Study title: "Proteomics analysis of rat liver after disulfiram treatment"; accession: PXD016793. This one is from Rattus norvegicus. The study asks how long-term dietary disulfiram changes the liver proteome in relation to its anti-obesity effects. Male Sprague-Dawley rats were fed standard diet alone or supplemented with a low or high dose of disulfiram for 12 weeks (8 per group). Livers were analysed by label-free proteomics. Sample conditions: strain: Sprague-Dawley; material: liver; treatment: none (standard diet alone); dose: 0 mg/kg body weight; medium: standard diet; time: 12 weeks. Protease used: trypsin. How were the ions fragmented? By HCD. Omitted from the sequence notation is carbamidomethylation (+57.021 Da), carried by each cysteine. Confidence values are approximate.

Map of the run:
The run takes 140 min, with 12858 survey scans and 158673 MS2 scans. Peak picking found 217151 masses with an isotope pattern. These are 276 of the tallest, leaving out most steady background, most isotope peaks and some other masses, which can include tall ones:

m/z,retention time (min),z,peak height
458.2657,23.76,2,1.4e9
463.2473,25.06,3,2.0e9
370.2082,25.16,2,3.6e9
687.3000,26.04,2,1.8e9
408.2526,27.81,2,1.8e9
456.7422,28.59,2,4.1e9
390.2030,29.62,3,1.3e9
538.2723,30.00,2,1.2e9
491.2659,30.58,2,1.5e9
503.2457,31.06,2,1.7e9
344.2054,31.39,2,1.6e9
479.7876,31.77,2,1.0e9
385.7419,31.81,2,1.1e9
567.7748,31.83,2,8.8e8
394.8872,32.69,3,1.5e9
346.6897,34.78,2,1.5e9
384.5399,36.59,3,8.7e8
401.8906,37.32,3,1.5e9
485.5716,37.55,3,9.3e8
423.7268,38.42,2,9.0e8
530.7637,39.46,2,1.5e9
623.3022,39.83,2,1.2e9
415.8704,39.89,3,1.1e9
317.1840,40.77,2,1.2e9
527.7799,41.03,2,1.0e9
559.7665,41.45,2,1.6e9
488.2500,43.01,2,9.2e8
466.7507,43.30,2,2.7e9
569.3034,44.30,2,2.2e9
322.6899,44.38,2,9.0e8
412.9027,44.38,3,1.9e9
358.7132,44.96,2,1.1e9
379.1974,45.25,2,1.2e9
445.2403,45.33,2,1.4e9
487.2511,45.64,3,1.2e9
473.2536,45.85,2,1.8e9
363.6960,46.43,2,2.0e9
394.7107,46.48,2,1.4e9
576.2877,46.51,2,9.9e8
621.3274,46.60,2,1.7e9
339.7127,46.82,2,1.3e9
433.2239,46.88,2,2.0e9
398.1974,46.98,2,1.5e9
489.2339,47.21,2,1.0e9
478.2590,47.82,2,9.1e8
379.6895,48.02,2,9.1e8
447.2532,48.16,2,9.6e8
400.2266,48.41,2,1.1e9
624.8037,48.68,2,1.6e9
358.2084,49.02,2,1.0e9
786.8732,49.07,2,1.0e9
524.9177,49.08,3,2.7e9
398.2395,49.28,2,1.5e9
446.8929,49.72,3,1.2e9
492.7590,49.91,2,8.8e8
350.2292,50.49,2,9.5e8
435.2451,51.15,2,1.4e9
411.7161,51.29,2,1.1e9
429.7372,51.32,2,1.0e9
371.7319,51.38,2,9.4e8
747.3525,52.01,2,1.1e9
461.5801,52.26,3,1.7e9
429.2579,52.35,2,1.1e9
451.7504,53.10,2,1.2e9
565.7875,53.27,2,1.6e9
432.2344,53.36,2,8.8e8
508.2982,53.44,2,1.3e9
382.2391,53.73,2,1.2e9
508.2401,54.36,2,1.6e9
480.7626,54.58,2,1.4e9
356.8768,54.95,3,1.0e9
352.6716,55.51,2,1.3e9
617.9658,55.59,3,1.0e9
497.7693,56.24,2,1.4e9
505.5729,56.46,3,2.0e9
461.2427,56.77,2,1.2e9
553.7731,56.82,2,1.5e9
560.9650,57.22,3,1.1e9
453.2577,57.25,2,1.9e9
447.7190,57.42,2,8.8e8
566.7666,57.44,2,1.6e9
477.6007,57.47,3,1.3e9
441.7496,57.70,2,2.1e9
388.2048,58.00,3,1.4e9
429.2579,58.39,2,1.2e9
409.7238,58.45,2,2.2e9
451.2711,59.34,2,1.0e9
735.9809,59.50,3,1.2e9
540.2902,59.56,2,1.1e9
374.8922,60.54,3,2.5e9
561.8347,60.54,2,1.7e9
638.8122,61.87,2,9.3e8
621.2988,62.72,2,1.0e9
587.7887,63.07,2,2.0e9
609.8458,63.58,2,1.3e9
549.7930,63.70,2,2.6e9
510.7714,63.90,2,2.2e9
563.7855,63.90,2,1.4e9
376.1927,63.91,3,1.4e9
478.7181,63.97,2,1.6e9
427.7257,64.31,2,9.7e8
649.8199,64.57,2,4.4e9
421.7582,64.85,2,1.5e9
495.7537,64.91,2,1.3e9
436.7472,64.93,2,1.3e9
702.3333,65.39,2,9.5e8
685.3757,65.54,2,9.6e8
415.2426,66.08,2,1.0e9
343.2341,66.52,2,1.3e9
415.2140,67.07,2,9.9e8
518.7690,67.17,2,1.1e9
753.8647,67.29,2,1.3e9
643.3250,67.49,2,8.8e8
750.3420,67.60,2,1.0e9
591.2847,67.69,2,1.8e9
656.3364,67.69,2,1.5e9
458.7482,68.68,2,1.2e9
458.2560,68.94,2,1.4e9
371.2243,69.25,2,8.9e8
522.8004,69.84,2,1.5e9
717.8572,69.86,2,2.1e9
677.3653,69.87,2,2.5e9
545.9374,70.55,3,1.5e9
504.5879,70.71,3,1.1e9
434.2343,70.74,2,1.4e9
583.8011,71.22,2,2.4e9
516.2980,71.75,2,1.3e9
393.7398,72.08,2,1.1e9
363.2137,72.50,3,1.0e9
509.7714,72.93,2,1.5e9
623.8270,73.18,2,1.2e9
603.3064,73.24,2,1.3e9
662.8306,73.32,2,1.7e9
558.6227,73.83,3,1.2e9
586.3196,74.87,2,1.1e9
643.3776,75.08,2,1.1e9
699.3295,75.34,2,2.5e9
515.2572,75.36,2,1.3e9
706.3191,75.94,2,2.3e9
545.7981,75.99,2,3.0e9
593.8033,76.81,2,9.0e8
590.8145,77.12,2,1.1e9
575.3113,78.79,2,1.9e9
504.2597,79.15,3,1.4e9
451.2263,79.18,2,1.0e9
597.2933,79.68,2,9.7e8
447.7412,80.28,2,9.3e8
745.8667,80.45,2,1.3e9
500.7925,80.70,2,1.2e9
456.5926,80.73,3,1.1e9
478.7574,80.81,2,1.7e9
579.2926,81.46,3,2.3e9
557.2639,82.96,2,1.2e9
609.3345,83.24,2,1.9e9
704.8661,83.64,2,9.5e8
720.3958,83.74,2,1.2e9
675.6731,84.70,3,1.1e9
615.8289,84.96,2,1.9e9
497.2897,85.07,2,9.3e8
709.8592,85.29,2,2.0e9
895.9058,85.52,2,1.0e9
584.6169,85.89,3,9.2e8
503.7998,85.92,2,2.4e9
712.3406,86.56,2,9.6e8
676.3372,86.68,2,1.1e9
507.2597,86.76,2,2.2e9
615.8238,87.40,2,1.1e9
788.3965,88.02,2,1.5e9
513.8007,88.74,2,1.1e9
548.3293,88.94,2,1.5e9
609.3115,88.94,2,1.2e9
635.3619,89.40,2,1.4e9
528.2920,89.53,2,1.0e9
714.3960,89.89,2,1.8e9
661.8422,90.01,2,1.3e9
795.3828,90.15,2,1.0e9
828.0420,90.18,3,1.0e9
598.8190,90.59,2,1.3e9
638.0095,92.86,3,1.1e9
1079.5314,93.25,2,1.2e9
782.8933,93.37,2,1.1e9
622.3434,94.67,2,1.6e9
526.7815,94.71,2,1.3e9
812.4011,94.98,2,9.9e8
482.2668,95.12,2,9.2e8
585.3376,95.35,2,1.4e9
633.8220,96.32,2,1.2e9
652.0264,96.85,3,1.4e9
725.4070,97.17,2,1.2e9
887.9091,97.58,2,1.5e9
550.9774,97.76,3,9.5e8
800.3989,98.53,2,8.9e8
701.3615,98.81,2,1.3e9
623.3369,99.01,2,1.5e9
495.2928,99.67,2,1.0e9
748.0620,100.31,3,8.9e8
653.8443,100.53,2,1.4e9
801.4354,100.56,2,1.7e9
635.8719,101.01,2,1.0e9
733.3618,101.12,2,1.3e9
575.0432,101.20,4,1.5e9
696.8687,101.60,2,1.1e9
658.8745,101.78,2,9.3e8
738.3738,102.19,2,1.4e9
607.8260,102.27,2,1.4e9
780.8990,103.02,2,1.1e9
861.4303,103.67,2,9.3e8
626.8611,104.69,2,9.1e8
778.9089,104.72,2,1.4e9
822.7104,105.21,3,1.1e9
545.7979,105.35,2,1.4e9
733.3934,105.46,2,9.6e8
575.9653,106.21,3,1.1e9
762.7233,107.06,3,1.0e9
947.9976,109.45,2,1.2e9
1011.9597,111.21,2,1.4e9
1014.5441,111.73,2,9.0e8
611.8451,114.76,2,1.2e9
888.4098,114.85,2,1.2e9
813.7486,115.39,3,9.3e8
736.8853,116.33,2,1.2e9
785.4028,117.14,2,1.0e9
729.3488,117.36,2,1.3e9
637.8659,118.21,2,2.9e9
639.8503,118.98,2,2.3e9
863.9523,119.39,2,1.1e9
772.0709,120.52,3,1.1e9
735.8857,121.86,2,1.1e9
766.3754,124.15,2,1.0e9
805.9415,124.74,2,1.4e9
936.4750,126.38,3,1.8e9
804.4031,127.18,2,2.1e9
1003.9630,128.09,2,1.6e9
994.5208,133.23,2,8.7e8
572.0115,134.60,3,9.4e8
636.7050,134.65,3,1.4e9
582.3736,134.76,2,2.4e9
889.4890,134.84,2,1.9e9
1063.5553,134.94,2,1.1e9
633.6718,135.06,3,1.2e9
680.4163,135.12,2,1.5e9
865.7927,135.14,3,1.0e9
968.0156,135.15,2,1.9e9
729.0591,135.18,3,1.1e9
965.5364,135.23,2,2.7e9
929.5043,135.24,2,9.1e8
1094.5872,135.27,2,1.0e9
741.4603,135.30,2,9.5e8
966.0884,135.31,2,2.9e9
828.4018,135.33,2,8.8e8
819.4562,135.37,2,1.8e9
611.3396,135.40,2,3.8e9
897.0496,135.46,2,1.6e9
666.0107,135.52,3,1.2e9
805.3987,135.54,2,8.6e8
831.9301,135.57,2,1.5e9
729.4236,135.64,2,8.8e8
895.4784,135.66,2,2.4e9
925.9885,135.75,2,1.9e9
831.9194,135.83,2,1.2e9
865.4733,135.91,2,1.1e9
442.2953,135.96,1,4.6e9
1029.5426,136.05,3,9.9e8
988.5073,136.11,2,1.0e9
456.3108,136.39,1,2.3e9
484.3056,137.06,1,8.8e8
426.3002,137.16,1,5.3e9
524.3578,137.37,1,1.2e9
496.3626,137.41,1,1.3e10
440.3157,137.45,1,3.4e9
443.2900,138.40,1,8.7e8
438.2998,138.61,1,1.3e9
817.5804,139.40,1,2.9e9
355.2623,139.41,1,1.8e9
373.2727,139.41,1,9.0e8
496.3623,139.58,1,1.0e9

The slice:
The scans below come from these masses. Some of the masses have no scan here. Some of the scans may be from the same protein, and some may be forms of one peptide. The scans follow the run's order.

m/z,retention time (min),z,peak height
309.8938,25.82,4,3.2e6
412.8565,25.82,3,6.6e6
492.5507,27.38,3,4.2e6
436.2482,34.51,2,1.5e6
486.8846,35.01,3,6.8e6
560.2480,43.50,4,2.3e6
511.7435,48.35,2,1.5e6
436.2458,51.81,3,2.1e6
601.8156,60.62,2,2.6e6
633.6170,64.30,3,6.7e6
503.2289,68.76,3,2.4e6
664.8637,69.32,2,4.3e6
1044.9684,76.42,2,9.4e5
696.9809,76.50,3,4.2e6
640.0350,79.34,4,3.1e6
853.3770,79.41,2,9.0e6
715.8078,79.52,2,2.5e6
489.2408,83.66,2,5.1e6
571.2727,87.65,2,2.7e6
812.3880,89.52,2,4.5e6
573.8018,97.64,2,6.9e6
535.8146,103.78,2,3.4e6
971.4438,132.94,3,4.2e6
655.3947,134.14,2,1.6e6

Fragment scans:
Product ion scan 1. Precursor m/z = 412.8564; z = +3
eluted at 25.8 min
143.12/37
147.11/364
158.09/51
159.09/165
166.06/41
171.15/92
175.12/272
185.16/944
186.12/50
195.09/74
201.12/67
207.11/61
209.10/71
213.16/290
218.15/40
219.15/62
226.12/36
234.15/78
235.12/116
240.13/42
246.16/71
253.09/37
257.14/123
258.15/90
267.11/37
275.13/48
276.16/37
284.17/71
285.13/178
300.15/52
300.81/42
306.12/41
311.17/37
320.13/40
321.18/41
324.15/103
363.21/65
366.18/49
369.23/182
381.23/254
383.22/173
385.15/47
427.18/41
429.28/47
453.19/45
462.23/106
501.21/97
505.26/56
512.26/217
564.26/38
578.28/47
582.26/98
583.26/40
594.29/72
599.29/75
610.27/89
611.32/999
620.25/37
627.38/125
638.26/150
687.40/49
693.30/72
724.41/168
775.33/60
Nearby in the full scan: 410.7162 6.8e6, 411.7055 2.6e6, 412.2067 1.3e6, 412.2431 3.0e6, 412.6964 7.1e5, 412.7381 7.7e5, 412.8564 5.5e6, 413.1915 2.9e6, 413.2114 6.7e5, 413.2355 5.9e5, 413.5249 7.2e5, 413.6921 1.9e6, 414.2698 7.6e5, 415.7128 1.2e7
Peak annotations: 147.11 (y1), 285.13 (b2), 159.09 (immonium W), 638.26 (b5), 257.14 (a2), 462.23 (y3), 582.26 (y4-NH3), 501.21 (b4), 258.15 (y2-H2O), 610.27 (a5), 599.29 (y4), 775.33 (b6), 300.15 (y4++), 453.19 (internal-HWE), 620.25 (b5-H2O), 276.16 (y2)
Likeliest peptide: HFSEHHWEK
Match confidence: 99%
From: Protein transport protein Sec16B (Sec16b, Q75N33)

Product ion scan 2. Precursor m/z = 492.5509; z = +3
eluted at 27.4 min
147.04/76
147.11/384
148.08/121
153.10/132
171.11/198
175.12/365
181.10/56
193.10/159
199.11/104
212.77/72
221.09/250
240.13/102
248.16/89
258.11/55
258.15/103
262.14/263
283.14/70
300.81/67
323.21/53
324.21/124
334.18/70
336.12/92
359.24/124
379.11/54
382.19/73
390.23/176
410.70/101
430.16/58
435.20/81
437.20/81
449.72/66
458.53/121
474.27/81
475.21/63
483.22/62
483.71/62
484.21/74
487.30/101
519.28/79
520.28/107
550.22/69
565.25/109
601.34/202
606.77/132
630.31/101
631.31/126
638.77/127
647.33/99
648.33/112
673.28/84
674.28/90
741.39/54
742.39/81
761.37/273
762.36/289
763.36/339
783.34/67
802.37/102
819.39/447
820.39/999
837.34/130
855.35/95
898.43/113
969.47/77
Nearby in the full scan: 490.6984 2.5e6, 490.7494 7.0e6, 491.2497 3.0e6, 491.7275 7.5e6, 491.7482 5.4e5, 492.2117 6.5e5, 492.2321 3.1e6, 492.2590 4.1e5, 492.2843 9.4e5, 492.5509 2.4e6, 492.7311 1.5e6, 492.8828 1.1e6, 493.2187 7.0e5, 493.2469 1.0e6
Peak annotations: 175.12 (y1), 761.37 (y6), 601.34 (y5), 171.11 (a2), 606.77 (y10-CH4SO++), 638.77 (y10++), 359.24 (y3), 458.53 (y11+++), 898.43 (y7), 565.25 (y9++), 199.11 (b2), 487.30 (y4), 969.47 (y8), 449.72 (y7++), 181.10 (b2-H2O), 379.11 (internal-M[Oxidation]CA)
Likeliest peptide: TPM[Oxidation]CAHCNQAIR isolated at M+1
Match confidence: 99%
From: PDZ and LIM domain protein 5 (Pdlim5, Q62920)

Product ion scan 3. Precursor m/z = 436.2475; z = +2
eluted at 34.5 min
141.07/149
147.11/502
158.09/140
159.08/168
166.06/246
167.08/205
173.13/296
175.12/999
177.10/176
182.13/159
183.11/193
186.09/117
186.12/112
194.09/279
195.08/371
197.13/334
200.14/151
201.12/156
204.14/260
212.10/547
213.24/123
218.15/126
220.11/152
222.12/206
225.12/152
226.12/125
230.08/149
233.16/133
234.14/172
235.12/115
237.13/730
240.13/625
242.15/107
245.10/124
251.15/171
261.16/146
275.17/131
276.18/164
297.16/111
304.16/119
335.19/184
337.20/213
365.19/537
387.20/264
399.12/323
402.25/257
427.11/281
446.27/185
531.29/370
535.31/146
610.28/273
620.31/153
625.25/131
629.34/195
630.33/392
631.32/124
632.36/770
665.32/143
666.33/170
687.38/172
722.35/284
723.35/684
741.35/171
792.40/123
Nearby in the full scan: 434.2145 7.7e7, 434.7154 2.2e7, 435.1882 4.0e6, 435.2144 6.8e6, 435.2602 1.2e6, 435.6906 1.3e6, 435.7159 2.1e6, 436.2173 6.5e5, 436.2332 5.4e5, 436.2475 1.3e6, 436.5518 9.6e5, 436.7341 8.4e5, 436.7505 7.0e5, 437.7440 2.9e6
Peak annotations: 632.36 (y6), 240.13 (b2), 147.11 (y1), 222.12 (b2-H2O), 335.19 (y3), 234.14 (y2), 535.31 (y5)
Likeliest peptide: [Gln->pyro-Glu]-QKPSLTSK
Match confidence: 99%
From: Protein transport protein Sec16B (Sec16b, Q75N33)

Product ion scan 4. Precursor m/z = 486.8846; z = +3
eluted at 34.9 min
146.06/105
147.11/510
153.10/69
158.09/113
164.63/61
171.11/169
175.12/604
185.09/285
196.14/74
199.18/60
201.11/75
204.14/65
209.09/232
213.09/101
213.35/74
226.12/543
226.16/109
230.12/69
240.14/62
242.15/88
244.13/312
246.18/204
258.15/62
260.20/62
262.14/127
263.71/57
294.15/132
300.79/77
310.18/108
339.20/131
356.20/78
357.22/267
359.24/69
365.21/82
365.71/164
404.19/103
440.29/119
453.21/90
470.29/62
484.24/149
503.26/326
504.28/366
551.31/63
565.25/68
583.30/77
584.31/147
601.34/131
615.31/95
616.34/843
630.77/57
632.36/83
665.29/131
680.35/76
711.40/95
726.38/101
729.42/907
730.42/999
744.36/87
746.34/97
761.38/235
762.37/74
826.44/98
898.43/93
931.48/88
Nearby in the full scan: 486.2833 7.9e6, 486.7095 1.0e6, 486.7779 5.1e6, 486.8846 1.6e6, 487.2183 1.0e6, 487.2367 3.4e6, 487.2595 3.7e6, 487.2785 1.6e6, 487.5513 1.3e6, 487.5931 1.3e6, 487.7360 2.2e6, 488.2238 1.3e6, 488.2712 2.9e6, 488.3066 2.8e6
Peak annotations: 175.12 (y1), 761.38 (y6), 171.11 (a2), 584.31 (y5-NH3), 601.34 (y5), 158.09 (y1-NH3), 898.43 (y7), 744.36 (y6-NH3), 359.24 (y3), 565.25 (y9++), 630.77 (y10++)
Likeliest peptide: TPMCAHCNQAIR
Match confidence: 99%
From: PDZ and LIM domain protein 5 (Pdlim5, Q62920)

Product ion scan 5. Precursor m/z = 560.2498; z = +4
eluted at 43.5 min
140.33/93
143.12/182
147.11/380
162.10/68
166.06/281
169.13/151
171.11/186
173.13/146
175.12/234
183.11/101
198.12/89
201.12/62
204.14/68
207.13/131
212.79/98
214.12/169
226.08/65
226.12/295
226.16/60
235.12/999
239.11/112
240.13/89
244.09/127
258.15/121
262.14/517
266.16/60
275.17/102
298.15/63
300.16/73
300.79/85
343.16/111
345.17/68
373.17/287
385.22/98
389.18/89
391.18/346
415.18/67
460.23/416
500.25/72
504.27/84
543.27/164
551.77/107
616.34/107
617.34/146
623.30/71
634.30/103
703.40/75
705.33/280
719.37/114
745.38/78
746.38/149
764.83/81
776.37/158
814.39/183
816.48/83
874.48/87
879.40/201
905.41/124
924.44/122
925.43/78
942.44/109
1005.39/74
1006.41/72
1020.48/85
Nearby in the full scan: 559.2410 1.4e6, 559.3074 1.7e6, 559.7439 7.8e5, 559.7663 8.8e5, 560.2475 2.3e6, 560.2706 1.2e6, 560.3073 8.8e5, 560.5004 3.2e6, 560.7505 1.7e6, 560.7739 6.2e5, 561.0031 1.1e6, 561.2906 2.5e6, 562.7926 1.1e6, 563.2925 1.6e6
Peak annotations: 235.12 (b2), 460.23 (b4), 147.11 (y1), 814.39 (y6), 207.13 (a2), 924.44 (y7-H2O), 942.44 (y7), 385.22 (y3), 389.18 (internal-PQY), 764.83 (y12++), 925.43 (y7-NH3), 500.25 (y4), 623.30 (b5), 266.16 (y2-H2O)
Likeliest peptide: PHPQYSGDNYHQWQDTHK
Match confidence: 99%
From: Protein transport protein Sec16B (Sec16b, Q75N33)

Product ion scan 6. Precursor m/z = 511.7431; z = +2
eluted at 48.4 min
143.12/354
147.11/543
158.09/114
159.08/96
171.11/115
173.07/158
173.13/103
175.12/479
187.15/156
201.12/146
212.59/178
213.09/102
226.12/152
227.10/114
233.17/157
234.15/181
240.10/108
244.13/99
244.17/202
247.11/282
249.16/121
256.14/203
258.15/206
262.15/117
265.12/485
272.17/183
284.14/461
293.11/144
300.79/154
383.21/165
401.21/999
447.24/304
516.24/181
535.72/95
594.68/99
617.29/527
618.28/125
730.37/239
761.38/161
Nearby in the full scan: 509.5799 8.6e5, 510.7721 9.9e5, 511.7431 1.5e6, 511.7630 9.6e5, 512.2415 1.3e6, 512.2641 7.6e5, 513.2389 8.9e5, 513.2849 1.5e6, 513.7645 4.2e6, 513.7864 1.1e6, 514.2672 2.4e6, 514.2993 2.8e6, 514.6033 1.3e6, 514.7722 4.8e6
Peak annotations: 401.21 (y3), 617.29 (y5), 265.12 (a2), 175.12 (y1), 730.37 (y6), 516.24 (y4), 383.21 (y3-H2O), 293.11 (b2), 158.09 (y1-NH3)
Likeliest peptide: EYITDPER
Match confidence: 99%
From: Deoxyhypusine hydroxylase (Dohh, Q5PPJ4)

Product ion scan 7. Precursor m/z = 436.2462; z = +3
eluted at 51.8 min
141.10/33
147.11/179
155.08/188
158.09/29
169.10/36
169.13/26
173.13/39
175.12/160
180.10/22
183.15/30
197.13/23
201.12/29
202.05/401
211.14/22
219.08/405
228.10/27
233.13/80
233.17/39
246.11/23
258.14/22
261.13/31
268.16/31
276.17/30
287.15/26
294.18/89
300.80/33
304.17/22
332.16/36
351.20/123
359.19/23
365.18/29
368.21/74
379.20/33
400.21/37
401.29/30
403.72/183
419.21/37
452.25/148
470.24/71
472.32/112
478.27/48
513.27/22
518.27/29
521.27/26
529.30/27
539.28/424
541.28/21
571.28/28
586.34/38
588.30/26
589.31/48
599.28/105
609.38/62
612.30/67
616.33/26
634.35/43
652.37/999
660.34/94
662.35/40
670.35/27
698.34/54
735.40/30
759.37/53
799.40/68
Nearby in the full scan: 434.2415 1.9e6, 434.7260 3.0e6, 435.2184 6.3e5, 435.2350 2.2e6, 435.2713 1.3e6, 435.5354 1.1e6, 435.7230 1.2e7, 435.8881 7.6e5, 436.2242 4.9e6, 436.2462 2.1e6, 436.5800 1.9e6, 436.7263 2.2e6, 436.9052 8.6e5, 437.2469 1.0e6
Peak annotations: 175.12 (y1), 472.32 (y4), 599.28 (b5), 470.24 (b4), 609.38 (y5), 698.34 (b6), 401.29 (y3), 158.09 (y1-NH3), 670.35 (a6)
Likeliest peptide: RSPEEVHALLR
Match confidence: 90%
From: Dpy-19 like C-mannosyltransferase 3 (Dpy19l3, D4A9G5)
Looks chimeric with: AM[Oxidation]LSTGFK [z=2] - 147.11 (y1), 219.08 (b2), 294.18 (y2), 332.16 (b3), 351.20 (y3), 452.25 (y4), 539.28 (y5), 652.37 (y6), 799.40 (y7)

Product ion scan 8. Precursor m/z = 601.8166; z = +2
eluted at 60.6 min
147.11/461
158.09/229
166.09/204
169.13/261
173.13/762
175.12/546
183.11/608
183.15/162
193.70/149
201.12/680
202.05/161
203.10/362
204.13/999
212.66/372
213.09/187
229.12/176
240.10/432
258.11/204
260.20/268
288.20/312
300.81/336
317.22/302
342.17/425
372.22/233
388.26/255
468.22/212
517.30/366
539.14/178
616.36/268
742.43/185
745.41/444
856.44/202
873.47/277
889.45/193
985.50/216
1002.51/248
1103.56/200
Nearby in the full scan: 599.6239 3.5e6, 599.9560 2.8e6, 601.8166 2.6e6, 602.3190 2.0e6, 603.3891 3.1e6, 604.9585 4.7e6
Peak annotations: 204.13 (y2), 173.13 (a2), 201.12 (b2), 183.11 (b2-H2O), 147.11 (y1), 745.41 (y7), 240.10 (internal-EQ-H2O), 517.30 (y5), 317.22 (y3), 873.47 (y8), 616.36 (y6), 388.26 (y4), 1002.51 (y9), 258.11 (internal-EQ), 856.44 (y8-NH3), 1103.56 (y10), 229.12 (internal-EV)
Likeliest peptide: VTEQEVEAIGK
Match confidence: 99%
From: Deoxyhypusine hydroxylase (Dohh, Q5PPJ4)

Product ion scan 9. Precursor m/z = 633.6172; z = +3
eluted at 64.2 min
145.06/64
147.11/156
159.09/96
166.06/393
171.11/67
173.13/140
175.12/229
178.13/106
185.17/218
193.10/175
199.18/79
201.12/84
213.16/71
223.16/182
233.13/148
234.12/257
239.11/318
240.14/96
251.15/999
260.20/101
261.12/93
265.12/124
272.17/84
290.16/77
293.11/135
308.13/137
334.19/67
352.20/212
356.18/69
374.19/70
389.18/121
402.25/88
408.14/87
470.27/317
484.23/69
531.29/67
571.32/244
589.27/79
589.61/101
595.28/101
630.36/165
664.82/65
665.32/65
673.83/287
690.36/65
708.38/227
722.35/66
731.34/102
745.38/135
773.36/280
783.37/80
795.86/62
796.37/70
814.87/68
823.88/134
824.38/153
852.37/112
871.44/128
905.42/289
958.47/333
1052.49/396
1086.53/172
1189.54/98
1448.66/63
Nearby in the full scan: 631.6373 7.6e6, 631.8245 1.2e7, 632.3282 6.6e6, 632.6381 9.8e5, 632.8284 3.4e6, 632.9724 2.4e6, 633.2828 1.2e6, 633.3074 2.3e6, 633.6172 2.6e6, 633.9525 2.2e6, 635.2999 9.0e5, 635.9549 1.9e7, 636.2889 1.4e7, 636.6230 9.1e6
Peak annotations: 958.47 (y8), 470.27 (y4), 673.83 (y11++), 571.32 (y5), 175.12 (y1), 708.38 (y6), 1086.53 (y9), 308.13 (b3), 871.44 (y7), 389.18 (internal-PYQ), 731.34 (y12++), 408.14 (internal-YED), 272.17 (y2), 796.37 (y13++ isotope), 665.32 (y11-NH3++), 664.82 (y11-H2O++), 145.06 (b2), 795.86 (y13++)
Likeliest peptide: SGYEDPYQSYHTPTPR isolated at M+1
Match confidence: 99%
From: Protein transport protein Sec16B (Sec16b, Q75N33)

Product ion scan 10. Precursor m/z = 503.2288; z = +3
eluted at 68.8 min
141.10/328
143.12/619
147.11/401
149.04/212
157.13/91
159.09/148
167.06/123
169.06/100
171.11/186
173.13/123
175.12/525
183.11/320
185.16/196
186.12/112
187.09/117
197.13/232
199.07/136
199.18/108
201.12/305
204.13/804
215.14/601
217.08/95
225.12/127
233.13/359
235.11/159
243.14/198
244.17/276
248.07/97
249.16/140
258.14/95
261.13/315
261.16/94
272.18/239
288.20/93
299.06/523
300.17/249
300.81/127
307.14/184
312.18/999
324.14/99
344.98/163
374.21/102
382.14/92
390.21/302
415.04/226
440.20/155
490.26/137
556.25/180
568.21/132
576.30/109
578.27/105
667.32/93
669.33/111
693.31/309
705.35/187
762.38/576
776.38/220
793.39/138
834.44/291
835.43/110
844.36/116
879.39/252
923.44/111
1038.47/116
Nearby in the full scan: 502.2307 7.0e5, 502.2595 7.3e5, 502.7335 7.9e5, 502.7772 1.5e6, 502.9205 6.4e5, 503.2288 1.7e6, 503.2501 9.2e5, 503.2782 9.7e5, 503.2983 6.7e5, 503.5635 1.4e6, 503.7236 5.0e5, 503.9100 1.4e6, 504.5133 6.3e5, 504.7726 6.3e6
Peak annotations: 312.18 (y2), 175.12 (y1), 693.31 (y5), 879.39 (y6), 556.25 (y4), 440.20 (y6++), 159.09 (immonium W), 578.27 (y8++), 169.06 (b2)
Likeliest peptide: [Gln->pyro-Glu]-QGSPYIWHEDHR
Match confidence: 99%
From: Protein transport protein Sec16B (Sec16b, Q75N33)

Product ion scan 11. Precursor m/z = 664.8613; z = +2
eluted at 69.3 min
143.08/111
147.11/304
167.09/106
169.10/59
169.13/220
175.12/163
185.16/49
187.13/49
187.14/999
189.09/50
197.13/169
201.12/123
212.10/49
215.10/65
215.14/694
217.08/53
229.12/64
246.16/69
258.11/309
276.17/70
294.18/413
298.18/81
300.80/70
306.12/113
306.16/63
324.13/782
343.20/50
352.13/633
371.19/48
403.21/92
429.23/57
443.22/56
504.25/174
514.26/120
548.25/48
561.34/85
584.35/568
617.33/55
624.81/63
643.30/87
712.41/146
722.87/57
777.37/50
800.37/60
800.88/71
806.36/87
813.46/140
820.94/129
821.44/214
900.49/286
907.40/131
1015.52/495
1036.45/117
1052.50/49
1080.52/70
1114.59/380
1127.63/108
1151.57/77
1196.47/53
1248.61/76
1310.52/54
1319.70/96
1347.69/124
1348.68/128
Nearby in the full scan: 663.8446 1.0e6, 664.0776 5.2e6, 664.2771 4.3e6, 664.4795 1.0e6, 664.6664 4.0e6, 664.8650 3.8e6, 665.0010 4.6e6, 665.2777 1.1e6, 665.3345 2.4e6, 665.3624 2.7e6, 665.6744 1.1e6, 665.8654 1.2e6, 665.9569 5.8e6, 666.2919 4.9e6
Peak annotations: 187.14 (a2), 215.14 (b2), 584.35 (y5), 1015.52 (y9), 1114.59 (y10), 900.49 (y8), 197.13 (b2-H2O), 175.12 (y1), 712.41 (y6), 813.46 (y7), 246.16 (y2), 429.23 (b4)
Likeliest peptide: TLVDSTQPLQAR
Match confidence: 99%
From: Deoxyhypusine hydroxylase (Dohh, Q5PPJ4)

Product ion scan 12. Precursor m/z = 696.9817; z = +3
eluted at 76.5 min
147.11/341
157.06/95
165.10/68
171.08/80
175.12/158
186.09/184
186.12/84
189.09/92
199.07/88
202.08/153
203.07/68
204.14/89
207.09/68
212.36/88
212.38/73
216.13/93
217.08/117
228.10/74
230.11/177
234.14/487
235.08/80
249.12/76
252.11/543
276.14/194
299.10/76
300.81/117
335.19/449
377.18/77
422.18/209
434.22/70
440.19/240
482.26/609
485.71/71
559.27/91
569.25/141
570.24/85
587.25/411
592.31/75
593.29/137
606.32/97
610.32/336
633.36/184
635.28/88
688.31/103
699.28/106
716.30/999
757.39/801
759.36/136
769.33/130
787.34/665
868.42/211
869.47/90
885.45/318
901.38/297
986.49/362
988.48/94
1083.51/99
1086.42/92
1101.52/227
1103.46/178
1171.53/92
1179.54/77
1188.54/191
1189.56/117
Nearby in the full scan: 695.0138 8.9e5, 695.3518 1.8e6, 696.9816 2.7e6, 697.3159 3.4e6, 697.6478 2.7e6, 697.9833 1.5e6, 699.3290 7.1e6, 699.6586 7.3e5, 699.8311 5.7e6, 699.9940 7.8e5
Peak annotations: 716.30 (b6), 757.39 (y6), 787.34 (b7), 482.26 (y4), 252.11 (b2), 234.14 (y2), 335.19 (y3), 587.25 (b5), 986.49 (y8), 147.11 (y1), 610.32 (y5), 885.45 (y7), 901.38 (b8), 440.19 (b4), 1101.52 (y9), 868.42 (y7-NH3), 422.18 (b4-H2O), 276.14 (internal-QF), 1188.54 (y10), 186.09 (internal-AN), 230.11 (internal-TQ), 202.08 (internal-NS), 569.25 (b5-H2O), 593.29 (y5-NH3), 769.33 (b7-H2O), 217.08 (internal-DT), 699.28 (b6-NH3), 688.31 (a6), 1083.51 (y9-H2O), 216.13 (y2-H2O), 1086.42 (b10-NH3), 189.09 (internal-ST), 1171.53 (y10-NH3), 199.07 (internal-DT-H2O), 235.08 (b2-NH3), 171.08 (internal-ST-H2O), 249.12 (internal-TF), 592.31 (y5-H2O), 485.71 (b9-H2O++), 434.22 (y7-H2O++), 203.07 (internal-SD)
Likeliest peptide: HNSTFEANSDTQFQFTSK
Match confidence: 99%
From: Protein transport protein Sec16B (Sec16b, Q75N33)

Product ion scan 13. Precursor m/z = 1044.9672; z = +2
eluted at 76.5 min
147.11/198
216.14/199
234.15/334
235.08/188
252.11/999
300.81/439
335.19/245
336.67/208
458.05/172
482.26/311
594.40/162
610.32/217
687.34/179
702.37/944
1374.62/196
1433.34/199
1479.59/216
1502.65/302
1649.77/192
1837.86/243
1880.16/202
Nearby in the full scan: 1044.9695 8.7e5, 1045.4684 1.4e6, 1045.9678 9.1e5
Same neutral mass as scan 12, in a different charge state and at about the same time. Recurring here: scan 12's b2, y1, y2, y3, y4 and y5.
Peak annotations: 252.11 (b2), 234.15 (y2), 482.26 (y4), 335.19 (y3), 610.32 (y5), 216.14 (y2-H2O), 147.11 (y1), 1649.77 (y14), 235.08 (b2-NH3)
Likeliest peptide: HNSTFEANSDTQFQFTSK
Match confidence: 90%
From: Protein transport protein Sec16B (Sec16b, Q75N33)

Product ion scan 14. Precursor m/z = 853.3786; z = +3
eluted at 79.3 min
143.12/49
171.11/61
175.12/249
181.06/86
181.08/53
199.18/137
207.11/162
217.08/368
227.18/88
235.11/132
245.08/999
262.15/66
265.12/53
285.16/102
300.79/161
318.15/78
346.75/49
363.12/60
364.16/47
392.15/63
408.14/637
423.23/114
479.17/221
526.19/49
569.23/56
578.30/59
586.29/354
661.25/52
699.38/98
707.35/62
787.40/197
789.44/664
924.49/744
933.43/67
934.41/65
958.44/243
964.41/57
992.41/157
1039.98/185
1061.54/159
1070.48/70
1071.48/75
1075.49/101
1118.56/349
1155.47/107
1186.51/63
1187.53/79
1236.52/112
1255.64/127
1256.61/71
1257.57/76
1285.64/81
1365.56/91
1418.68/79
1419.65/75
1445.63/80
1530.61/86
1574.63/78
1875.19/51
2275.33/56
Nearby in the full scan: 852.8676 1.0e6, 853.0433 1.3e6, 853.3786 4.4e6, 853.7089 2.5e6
Peak annotations: 245.08 (b2), 924.49 (y8), 408.14 (b3), 217.08 (a2), 586.29 (y5), 1118.56 (y10), 175.12 (y1), 958.44 (y16++), 479.17 (b4), 1039.98 (y17++), 207.11 (internal-YA-CO), 1061.54 (y9), 235.11 (internal-YA), 1255.64 (y11), 1075.49 (y18++), 699.38 (y6), 1418.68 (y12)
Likeliest peptide: DEYAYGNYYYHGHPQLPQGER isolated at M+1
Match confidence: 99%
From: Protein transport protein Sec16B (Sec16b, Q75N33)

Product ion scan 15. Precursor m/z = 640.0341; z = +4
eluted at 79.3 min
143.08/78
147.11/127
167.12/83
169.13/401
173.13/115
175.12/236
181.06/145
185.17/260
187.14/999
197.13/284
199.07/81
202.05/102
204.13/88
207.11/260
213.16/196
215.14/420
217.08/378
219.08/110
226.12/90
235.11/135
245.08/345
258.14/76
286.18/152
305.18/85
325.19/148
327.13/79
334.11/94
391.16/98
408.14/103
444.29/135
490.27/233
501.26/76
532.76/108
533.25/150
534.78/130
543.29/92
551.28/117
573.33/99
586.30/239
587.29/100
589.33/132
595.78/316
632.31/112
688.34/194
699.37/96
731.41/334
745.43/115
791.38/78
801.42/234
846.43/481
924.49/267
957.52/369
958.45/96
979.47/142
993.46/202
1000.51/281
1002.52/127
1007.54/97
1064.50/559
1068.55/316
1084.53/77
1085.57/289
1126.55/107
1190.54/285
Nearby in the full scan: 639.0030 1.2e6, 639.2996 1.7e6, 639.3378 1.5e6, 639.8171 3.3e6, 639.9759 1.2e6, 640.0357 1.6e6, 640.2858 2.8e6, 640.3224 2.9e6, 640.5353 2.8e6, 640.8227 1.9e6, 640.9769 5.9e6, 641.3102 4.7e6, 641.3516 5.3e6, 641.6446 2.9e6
Peak annotations: 217.08 (a2), 245.08 (b2), 924.49 (y8), 586.30 (y5), 175.12 (y1), 551.28 (y10-NH3++), 408.14 (b3), 958.45 (y16++), 699.37 (y6), 791.38 (y13++)
Likeliest peptide: DEYAYGNYYYHGHPQLPQGER
Match confidence: 90%
From: Protein transport protein Sec16B (Sec16b, Q75N33)
Looks chimeric with: AAVDAGFVPNDM[Oxidation]QVGQTGK [z=3] - 143.08 (b2), 147.11 (y1), 204.13 (y2), 305.18 (y3), 490.27 (y5), 589.33 (y6), 632.31 (b7), 1190.54 (y11)

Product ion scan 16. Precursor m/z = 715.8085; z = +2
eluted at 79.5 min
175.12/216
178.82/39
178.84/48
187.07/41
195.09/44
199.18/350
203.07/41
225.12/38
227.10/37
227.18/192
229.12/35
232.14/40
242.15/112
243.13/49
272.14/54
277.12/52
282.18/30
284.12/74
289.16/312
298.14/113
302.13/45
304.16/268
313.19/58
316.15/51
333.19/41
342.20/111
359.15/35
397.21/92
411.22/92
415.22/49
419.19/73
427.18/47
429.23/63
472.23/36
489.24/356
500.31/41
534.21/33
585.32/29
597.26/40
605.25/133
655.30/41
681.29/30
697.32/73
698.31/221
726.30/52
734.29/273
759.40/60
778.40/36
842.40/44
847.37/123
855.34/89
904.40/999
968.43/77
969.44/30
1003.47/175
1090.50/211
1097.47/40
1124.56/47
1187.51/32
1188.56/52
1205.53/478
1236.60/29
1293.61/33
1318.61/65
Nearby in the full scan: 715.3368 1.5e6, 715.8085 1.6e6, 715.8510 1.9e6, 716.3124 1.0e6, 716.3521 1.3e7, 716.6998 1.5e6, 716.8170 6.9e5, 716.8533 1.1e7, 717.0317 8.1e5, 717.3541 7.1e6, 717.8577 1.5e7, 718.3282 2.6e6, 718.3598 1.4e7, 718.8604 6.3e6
Peak annotations: 175.12 (y1), 855.34 (y7), 968.43 (y8), 726.30 (y6), 187.07 (b2), 597.26 (y5), 1097.47 (y9), 232.14 (y2)
Likeliest peptide: GEFELEESYDGR
Match confidence: 90%
From: peptidylprolyl isomerase (Fkbp15, A0A8I6A7U0)
Looks chimeric with: ILDSVGIEADDER [z=2] - 227.18 (b2), 304.16 (y2), 342.20 (b3), 419.19 (y3), 429.23 (b4), 534.21 (y4), 585.32 (b6), 605.25 (y5), 734.29 (y6), 847.37 (y7), 904.40 (y8), 1003.47 (y9), 1090.50 (y10), 1205.53 (y11), 1318.61 (y12)

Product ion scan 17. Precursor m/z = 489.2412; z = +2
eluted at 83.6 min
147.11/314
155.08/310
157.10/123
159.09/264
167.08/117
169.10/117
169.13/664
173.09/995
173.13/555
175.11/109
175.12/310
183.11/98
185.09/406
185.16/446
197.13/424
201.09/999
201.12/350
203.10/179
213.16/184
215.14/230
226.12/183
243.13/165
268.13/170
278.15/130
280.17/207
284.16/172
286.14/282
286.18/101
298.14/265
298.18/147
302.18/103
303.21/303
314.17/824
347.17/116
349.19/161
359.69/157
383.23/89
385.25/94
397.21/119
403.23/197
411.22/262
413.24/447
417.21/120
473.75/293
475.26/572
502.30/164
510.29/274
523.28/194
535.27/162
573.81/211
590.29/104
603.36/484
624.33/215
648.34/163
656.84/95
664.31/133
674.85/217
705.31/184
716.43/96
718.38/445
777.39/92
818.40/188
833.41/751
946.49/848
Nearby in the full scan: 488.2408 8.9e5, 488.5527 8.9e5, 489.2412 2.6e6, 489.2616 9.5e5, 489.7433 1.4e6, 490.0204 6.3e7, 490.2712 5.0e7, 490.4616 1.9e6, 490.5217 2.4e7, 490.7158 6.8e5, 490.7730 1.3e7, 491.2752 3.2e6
Peak annotations: 201.09 (b2), 173.09 (a2), 314.17 (b3), 147.11 (y1), 159.09 (immonium W), 535.27 (y4), 349.19 (y3), 664.31 (y5), 278.15 (y2), 286.18 (a3), 777.39 (y6)
Likeliest peptide: EALEWAMK
Match confidence: 99%
From: Protein transport protein Sec16B (Sec16b, Q75N33)
Looks chimeric with: AEIVPVTTTVLDDKGDRK [z=4] - 303.21 (y2), 413.24 (b4), 475.26 (y4), 510.29 (b5), 603.36 (y5), 718.38 (y6), 833.41 (y7), 946.49 (y8)

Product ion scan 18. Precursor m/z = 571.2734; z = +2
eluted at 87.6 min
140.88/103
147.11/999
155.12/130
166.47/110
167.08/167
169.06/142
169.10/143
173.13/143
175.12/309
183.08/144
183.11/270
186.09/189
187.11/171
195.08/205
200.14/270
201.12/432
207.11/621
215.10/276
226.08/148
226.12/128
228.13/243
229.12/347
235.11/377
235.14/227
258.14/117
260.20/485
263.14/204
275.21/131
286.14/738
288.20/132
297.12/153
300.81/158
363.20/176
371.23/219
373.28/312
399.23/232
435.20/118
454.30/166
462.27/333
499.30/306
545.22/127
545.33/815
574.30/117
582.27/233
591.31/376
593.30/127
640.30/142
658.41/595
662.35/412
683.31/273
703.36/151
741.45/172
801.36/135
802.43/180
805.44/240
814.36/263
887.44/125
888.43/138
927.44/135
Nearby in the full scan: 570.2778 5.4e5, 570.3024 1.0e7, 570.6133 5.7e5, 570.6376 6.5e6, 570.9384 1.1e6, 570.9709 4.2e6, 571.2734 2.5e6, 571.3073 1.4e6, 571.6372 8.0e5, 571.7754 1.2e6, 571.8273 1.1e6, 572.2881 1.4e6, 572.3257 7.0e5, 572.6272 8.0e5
Peak annotations: 147.11 (y1), 215.10 (b2), 683.31 (y5), 814.36 (y6), 582.27 (y4), 187.11 (a2), 927.44 (y7), 435.20 (y3), 258.14 (y2-NH3)
Likeliest peptide: VDIMTFCQK
Match confidence: 99%
From: Protein transport protein Sec16B (Sec16b, Q75N33)
Looks chimeric with: KAYVEANQM[Oxidation]LGDLIK [z=3] - 200.14 (b2), 260.20 (y2), 363.20 (b3), 373.28 (y3), 462.27 (b4), 545.33 (y5), 591.31 (b5), 658.41 (y6), 662.35 (b6), 805.44 (y7)

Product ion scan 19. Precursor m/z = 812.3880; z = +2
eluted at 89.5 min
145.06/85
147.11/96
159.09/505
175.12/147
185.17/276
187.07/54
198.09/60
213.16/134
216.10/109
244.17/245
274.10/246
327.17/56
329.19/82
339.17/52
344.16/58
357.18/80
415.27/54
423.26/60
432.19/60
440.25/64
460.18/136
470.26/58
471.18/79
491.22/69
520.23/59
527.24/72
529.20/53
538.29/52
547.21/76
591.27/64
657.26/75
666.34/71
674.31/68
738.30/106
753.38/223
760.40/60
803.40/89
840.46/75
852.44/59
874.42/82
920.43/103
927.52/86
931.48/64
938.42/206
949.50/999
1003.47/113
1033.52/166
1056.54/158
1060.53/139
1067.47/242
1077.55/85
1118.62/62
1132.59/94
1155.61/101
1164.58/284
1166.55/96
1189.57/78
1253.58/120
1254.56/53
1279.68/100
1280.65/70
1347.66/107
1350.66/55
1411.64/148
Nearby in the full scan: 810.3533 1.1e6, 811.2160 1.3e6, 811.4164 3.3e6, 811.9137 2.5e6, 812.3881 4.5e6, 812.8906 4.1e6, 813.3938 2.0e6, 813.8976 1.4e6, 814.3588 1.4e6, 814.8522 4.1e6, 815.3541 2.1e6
Peak annotations: 949.50 (y9), 159.09 (immonium W), 1164.58 (y11), 274.10 (b3), 753.38 (y7), 1060.53 (y10-NH3), 460.18 (b4), 216.10 (internal-SQ), 147.11 (y1), 145.06 (b2), 1077.55 (y10), 547.21 (b5), 657.26 (b6-H2O), 527.24 (internal-PVSGAD), 666.34 (y6), 931.48 (y9-H2O), 198.09 (internal-SQ-H2O), 432.19 (a4), 423.26 (y3), 852.44 (y8), 1350.66 (y12), 187.07 (internal-GE), 529.20 (b5-H2O), 538.29 (y4)
Likeliest peptide: SGEWSQPVSGADYLK
Match confidence: 99%
From: Protein transport protein Sec16B (Sec16b, Q75N33)

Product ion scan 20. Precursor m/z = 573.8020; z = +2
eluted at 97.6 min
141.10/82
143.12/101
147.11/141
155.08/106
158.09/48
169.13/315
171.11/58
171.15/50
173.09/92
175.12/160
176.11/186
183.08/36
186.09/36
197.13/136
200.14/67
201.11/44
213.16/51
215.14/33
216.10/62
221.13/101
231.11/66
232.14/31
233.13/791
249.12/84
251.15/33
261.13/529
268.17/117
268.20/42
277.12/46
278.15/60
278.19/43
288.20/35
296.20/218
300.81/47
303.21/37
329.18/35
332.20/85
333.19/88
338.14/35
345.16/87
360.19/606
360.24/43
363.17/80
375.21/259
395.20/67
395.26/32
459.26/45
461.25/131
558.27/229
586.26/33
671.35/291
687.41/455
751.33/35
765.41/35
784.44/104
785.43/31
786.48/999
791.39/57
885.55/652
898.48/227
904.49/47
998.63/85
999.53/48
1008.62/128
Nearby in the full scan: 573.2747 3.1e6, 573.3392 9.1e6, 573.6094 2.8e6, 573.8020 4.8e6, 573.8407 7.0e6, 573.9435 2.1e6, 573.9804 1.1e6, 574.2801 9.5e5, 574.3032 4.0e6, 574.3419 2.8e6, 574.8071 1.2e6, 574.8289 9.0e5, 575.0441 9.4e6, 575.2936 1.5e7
Peak annotations: 671.35 (y5), 558.27 (y4), 898.48 (y7), 175.12 (y1), 784.44 (y6), 221.13 (a2), 345.16 (b3-H2O), 249.12 (b2), 363.17 (b3), 395.20 (y3), 231.11 (b2-H2O), 999.53 (y8), 158.09 (y1-NH3), 232.14 (y2)
Likeliest peptide: FTNLLYYGR
Match confidence: 99%
From: Protein transport protein Sec16B (Sec16b, Q75N33)
Looks chimeric with: M[Oxidation]LVVLLQGTR [z=2] - 261.13 (b2), 333.19 (y3), 360.19 (b3), 459.26 (b4), 461.25 (y4), 687.41 (y6), 786.48 (y7), 885.55 (y8)

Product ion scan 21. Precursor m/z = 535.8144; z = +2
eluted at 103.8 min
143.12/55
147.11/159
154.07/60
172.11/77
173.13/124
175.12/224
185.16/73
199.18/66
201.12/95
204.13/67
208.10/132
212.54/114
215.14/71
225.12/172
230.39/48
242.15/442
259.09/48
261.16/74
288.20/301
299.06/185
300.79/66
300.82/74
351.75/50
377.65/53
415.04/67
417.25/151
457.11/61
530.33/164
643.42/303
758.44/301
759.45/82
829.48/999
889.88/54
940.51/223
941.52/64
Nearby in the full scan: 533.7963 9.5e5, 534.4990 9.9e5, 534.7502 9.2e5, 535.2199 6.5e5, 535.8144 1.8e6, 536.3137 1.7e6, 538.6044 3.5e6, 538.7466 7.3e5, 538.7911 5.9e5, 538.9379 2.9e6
Peak annotations: 829.48 (y7), 242.15 (b2), 643.42 (y5), 758.44 (y6), 288.20 (y2), 175.12 (y1), 940.51 (y8-NH3), 225.12 (b2-NH3), 530.33 (y4), 417.25 (y3)
Likeliest peptide: LQADLLELR
Match confidence: 99%
From: peptidylprolyl isomerase (Fkbp15, A0A8I6A7U0)

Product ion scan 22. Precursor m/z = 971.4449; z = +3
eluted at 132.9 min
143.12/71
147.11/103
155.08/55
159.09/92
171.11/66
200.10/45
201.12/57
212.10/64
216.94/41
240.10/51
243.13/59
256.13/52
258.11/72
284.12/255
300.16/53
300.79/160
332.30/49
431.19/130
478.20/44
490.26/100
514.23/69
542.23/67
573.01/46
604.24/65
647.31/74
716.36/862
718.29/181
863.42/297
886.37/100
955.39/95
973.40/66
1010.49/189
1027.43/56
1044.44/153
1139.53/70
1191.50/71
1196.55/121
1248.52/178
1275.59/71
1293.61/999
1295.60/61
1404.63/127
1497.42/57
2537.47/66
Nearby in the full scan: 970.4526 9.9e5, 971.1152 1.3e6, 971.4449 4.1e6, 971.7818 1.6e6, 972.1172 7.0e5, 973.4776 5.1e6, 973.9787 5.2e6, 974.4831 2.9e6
Peak annotations: 1293.61 (y12), 716.36 (y7), 863.42 (y8), 284.12 (internal-PGE), 1010.49 (y9), 718.29 (b6), 1248.52 (b12), 1044.44 (b10), 431.19 (internal-PGEF), 1404.63 (y13-NH3), 1196.55 (y11), 147.11 (y1), 490.26 (y5), 886.37 (b8), 955.39 (b9-H2O), 647.31 (y12++), 258.11 (internal-EQ), 143.12 (internal-GL-CO), 1275.59 (y12-H2O), 1191.50 (b11), 1139.53 (y10), 973.40 (b9), 171.11 (internal-GL), 604.24 (b5), 212.10 (b2), 243.13 (internal-LE), 1027.43 (b10-NH3), 155.08 (internal-PG), 300.16 (internal-GLE), 256.13 (internal-PAS), 240.10 (internal-EQ-H2O), 200.10 (internal-AQ)
Likeliest peptide: NPYNDNPASAFGLEQPGEFFPESGAQK isolated at M+1
Match confidence: 98%
From: Protein transport protein Sec16B (Sec16b, Q75N33)

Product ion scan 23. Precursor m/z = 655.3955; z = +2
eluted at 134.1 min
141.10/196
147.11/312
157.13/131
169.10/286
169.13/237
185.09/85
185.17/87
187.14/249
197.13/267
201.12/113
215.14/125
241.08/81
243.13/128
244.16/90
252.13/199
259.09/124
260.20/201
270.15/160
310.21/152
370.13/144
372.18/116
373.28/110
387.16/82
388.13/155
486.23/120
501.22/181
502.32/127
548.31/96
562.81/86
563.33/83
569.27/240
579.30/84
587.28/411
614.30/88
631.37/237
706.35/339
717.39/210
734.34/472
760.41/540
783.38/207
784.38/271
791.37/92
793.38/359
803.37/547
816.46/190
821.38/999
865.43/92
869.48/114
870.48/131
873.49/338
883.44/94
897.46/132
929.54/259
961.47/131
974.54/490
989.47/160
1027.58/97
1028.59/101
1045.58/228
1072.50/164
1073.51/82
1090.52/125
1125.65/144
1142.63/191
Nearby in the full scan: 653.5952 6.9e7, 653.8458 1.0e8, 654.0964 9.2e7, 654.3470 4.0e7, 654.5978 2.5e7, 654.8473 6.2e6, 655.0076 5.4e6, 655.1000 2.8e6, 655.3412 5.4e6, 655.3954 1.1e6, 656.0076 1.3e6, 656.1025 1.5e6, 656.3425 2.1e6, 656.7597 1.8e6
Peak annotations: 929.54 (y8), 717.39 (y6), 816.46 (y7), 1125.65 (y10), 157.13 (a2), 1028.59 (y9), 563.33 (y10++)
Likeliest peptide: AIPVLVSVLQDR
Match confidence: 90%
From: Deoxyhypusine hydroxylase (Dohh, Q5PPJ4)
Looks chimeric with: DRDVTFSPATIEEELIK [z=3] - 147.11 (y1), 260.20 (y2), 373.28 (y3), 387.16 (b3), 502.32 (y4), 587.28 (b5), 631.37 (y5), 734.34 (b6), 760.41 (y6), 821.38 (b7), 873.49 (y7), 974.54 (y8), 1090.52 (b10), 1142.63 (y10)

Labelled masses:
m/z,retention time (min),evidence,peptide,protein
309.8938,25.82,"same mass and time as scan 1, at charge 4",HFSEHHWEK,Sec16b
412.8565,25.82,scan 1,HFSEHHWEK,Sec16b
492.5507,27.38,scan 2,TPM[Oxidation]CAHCNQAIR isolated at M+1,Pdlim5
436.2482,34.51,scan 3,[Gln->pyro-Glu]-QKPSLTSK,Sec16b
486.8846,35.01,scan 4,TPMCAHCNQAIR,Pdlim5
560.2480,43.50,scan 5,PHPQYSGDNYHQWQDTHK,Sec16b
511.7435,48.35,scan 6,EYITDPER,Dohh
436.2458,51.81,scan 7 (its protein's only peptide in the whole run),RSPEEVHALLR,Dpy19l3 (rests on one peptide)
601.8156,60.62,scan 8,VTEQEVEAIGK,Dohh
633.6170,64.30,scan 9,SGYEDPYQSYHTPTPR isolated at M+1,Sec16b
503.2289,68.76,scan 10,[Gln->pyro-Glu]-QGSPYIWHEDHR,Sec16b
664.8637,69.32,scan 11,TLVDSTQPLQAR,Dohh
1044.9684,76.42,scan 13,HNSTFEANSDTQFQFTSK,Sec16b
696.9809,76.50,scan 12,HNSTFEANSDTQFQFTSK,Sec16b
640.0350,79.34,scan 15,DEYAYGNYYYHGHPQLPQGER,Sec16b
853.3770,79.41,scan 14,DEYAYGNYYYHGHPQLPQGER isolated at M+1,Sec16b
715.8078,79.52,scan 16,GEFELEESYDGR,Fkbp15
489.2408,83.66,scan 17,EALEWAMK,Sec16b
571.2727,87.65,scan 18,VDIMTFCQK,Sec16b
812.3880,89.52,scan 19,SGEWSQPVSGADYLK,Sec16b
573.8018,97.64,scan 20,FTNLLYYGR,Sec16b
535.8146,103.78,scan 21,LQADLLELR,Fkbp15
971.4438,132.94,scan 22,NPYNDNPASAFGLEQPGEFFPESGAQK isolated at M+1,Sec16b
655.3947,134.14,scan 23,AIPVLVSVLQDR,Dohh

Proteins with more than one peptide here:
- Scans 1, 3, 5, 9, 10, 12, 13, 14, 15, 17, 18, 19, 20 and 22: 12 peptides of Protein transport protein Sec16B (Sec16b, Q75N33). These scans cover residues 32-49, 70-84, 95-131, 135-146, 150-211, 331-339, 437-445 and 448-455 of its 1057 residues.
- Scans 6, 8, 11 and 23: 4 peptides of Deoxyhypusine hydroxylase (Dohh, Q5PPJ4). These scans cover residues 2-24, 70-81 and 261-268 of its 302 residues.
- Scans 16 and 21: 2 peptides of peptidylprolyl isomerase (Fkbp15, A0A8I6A7U0). These scans cover residues 690-698 and 898-909 of its 1215 residues.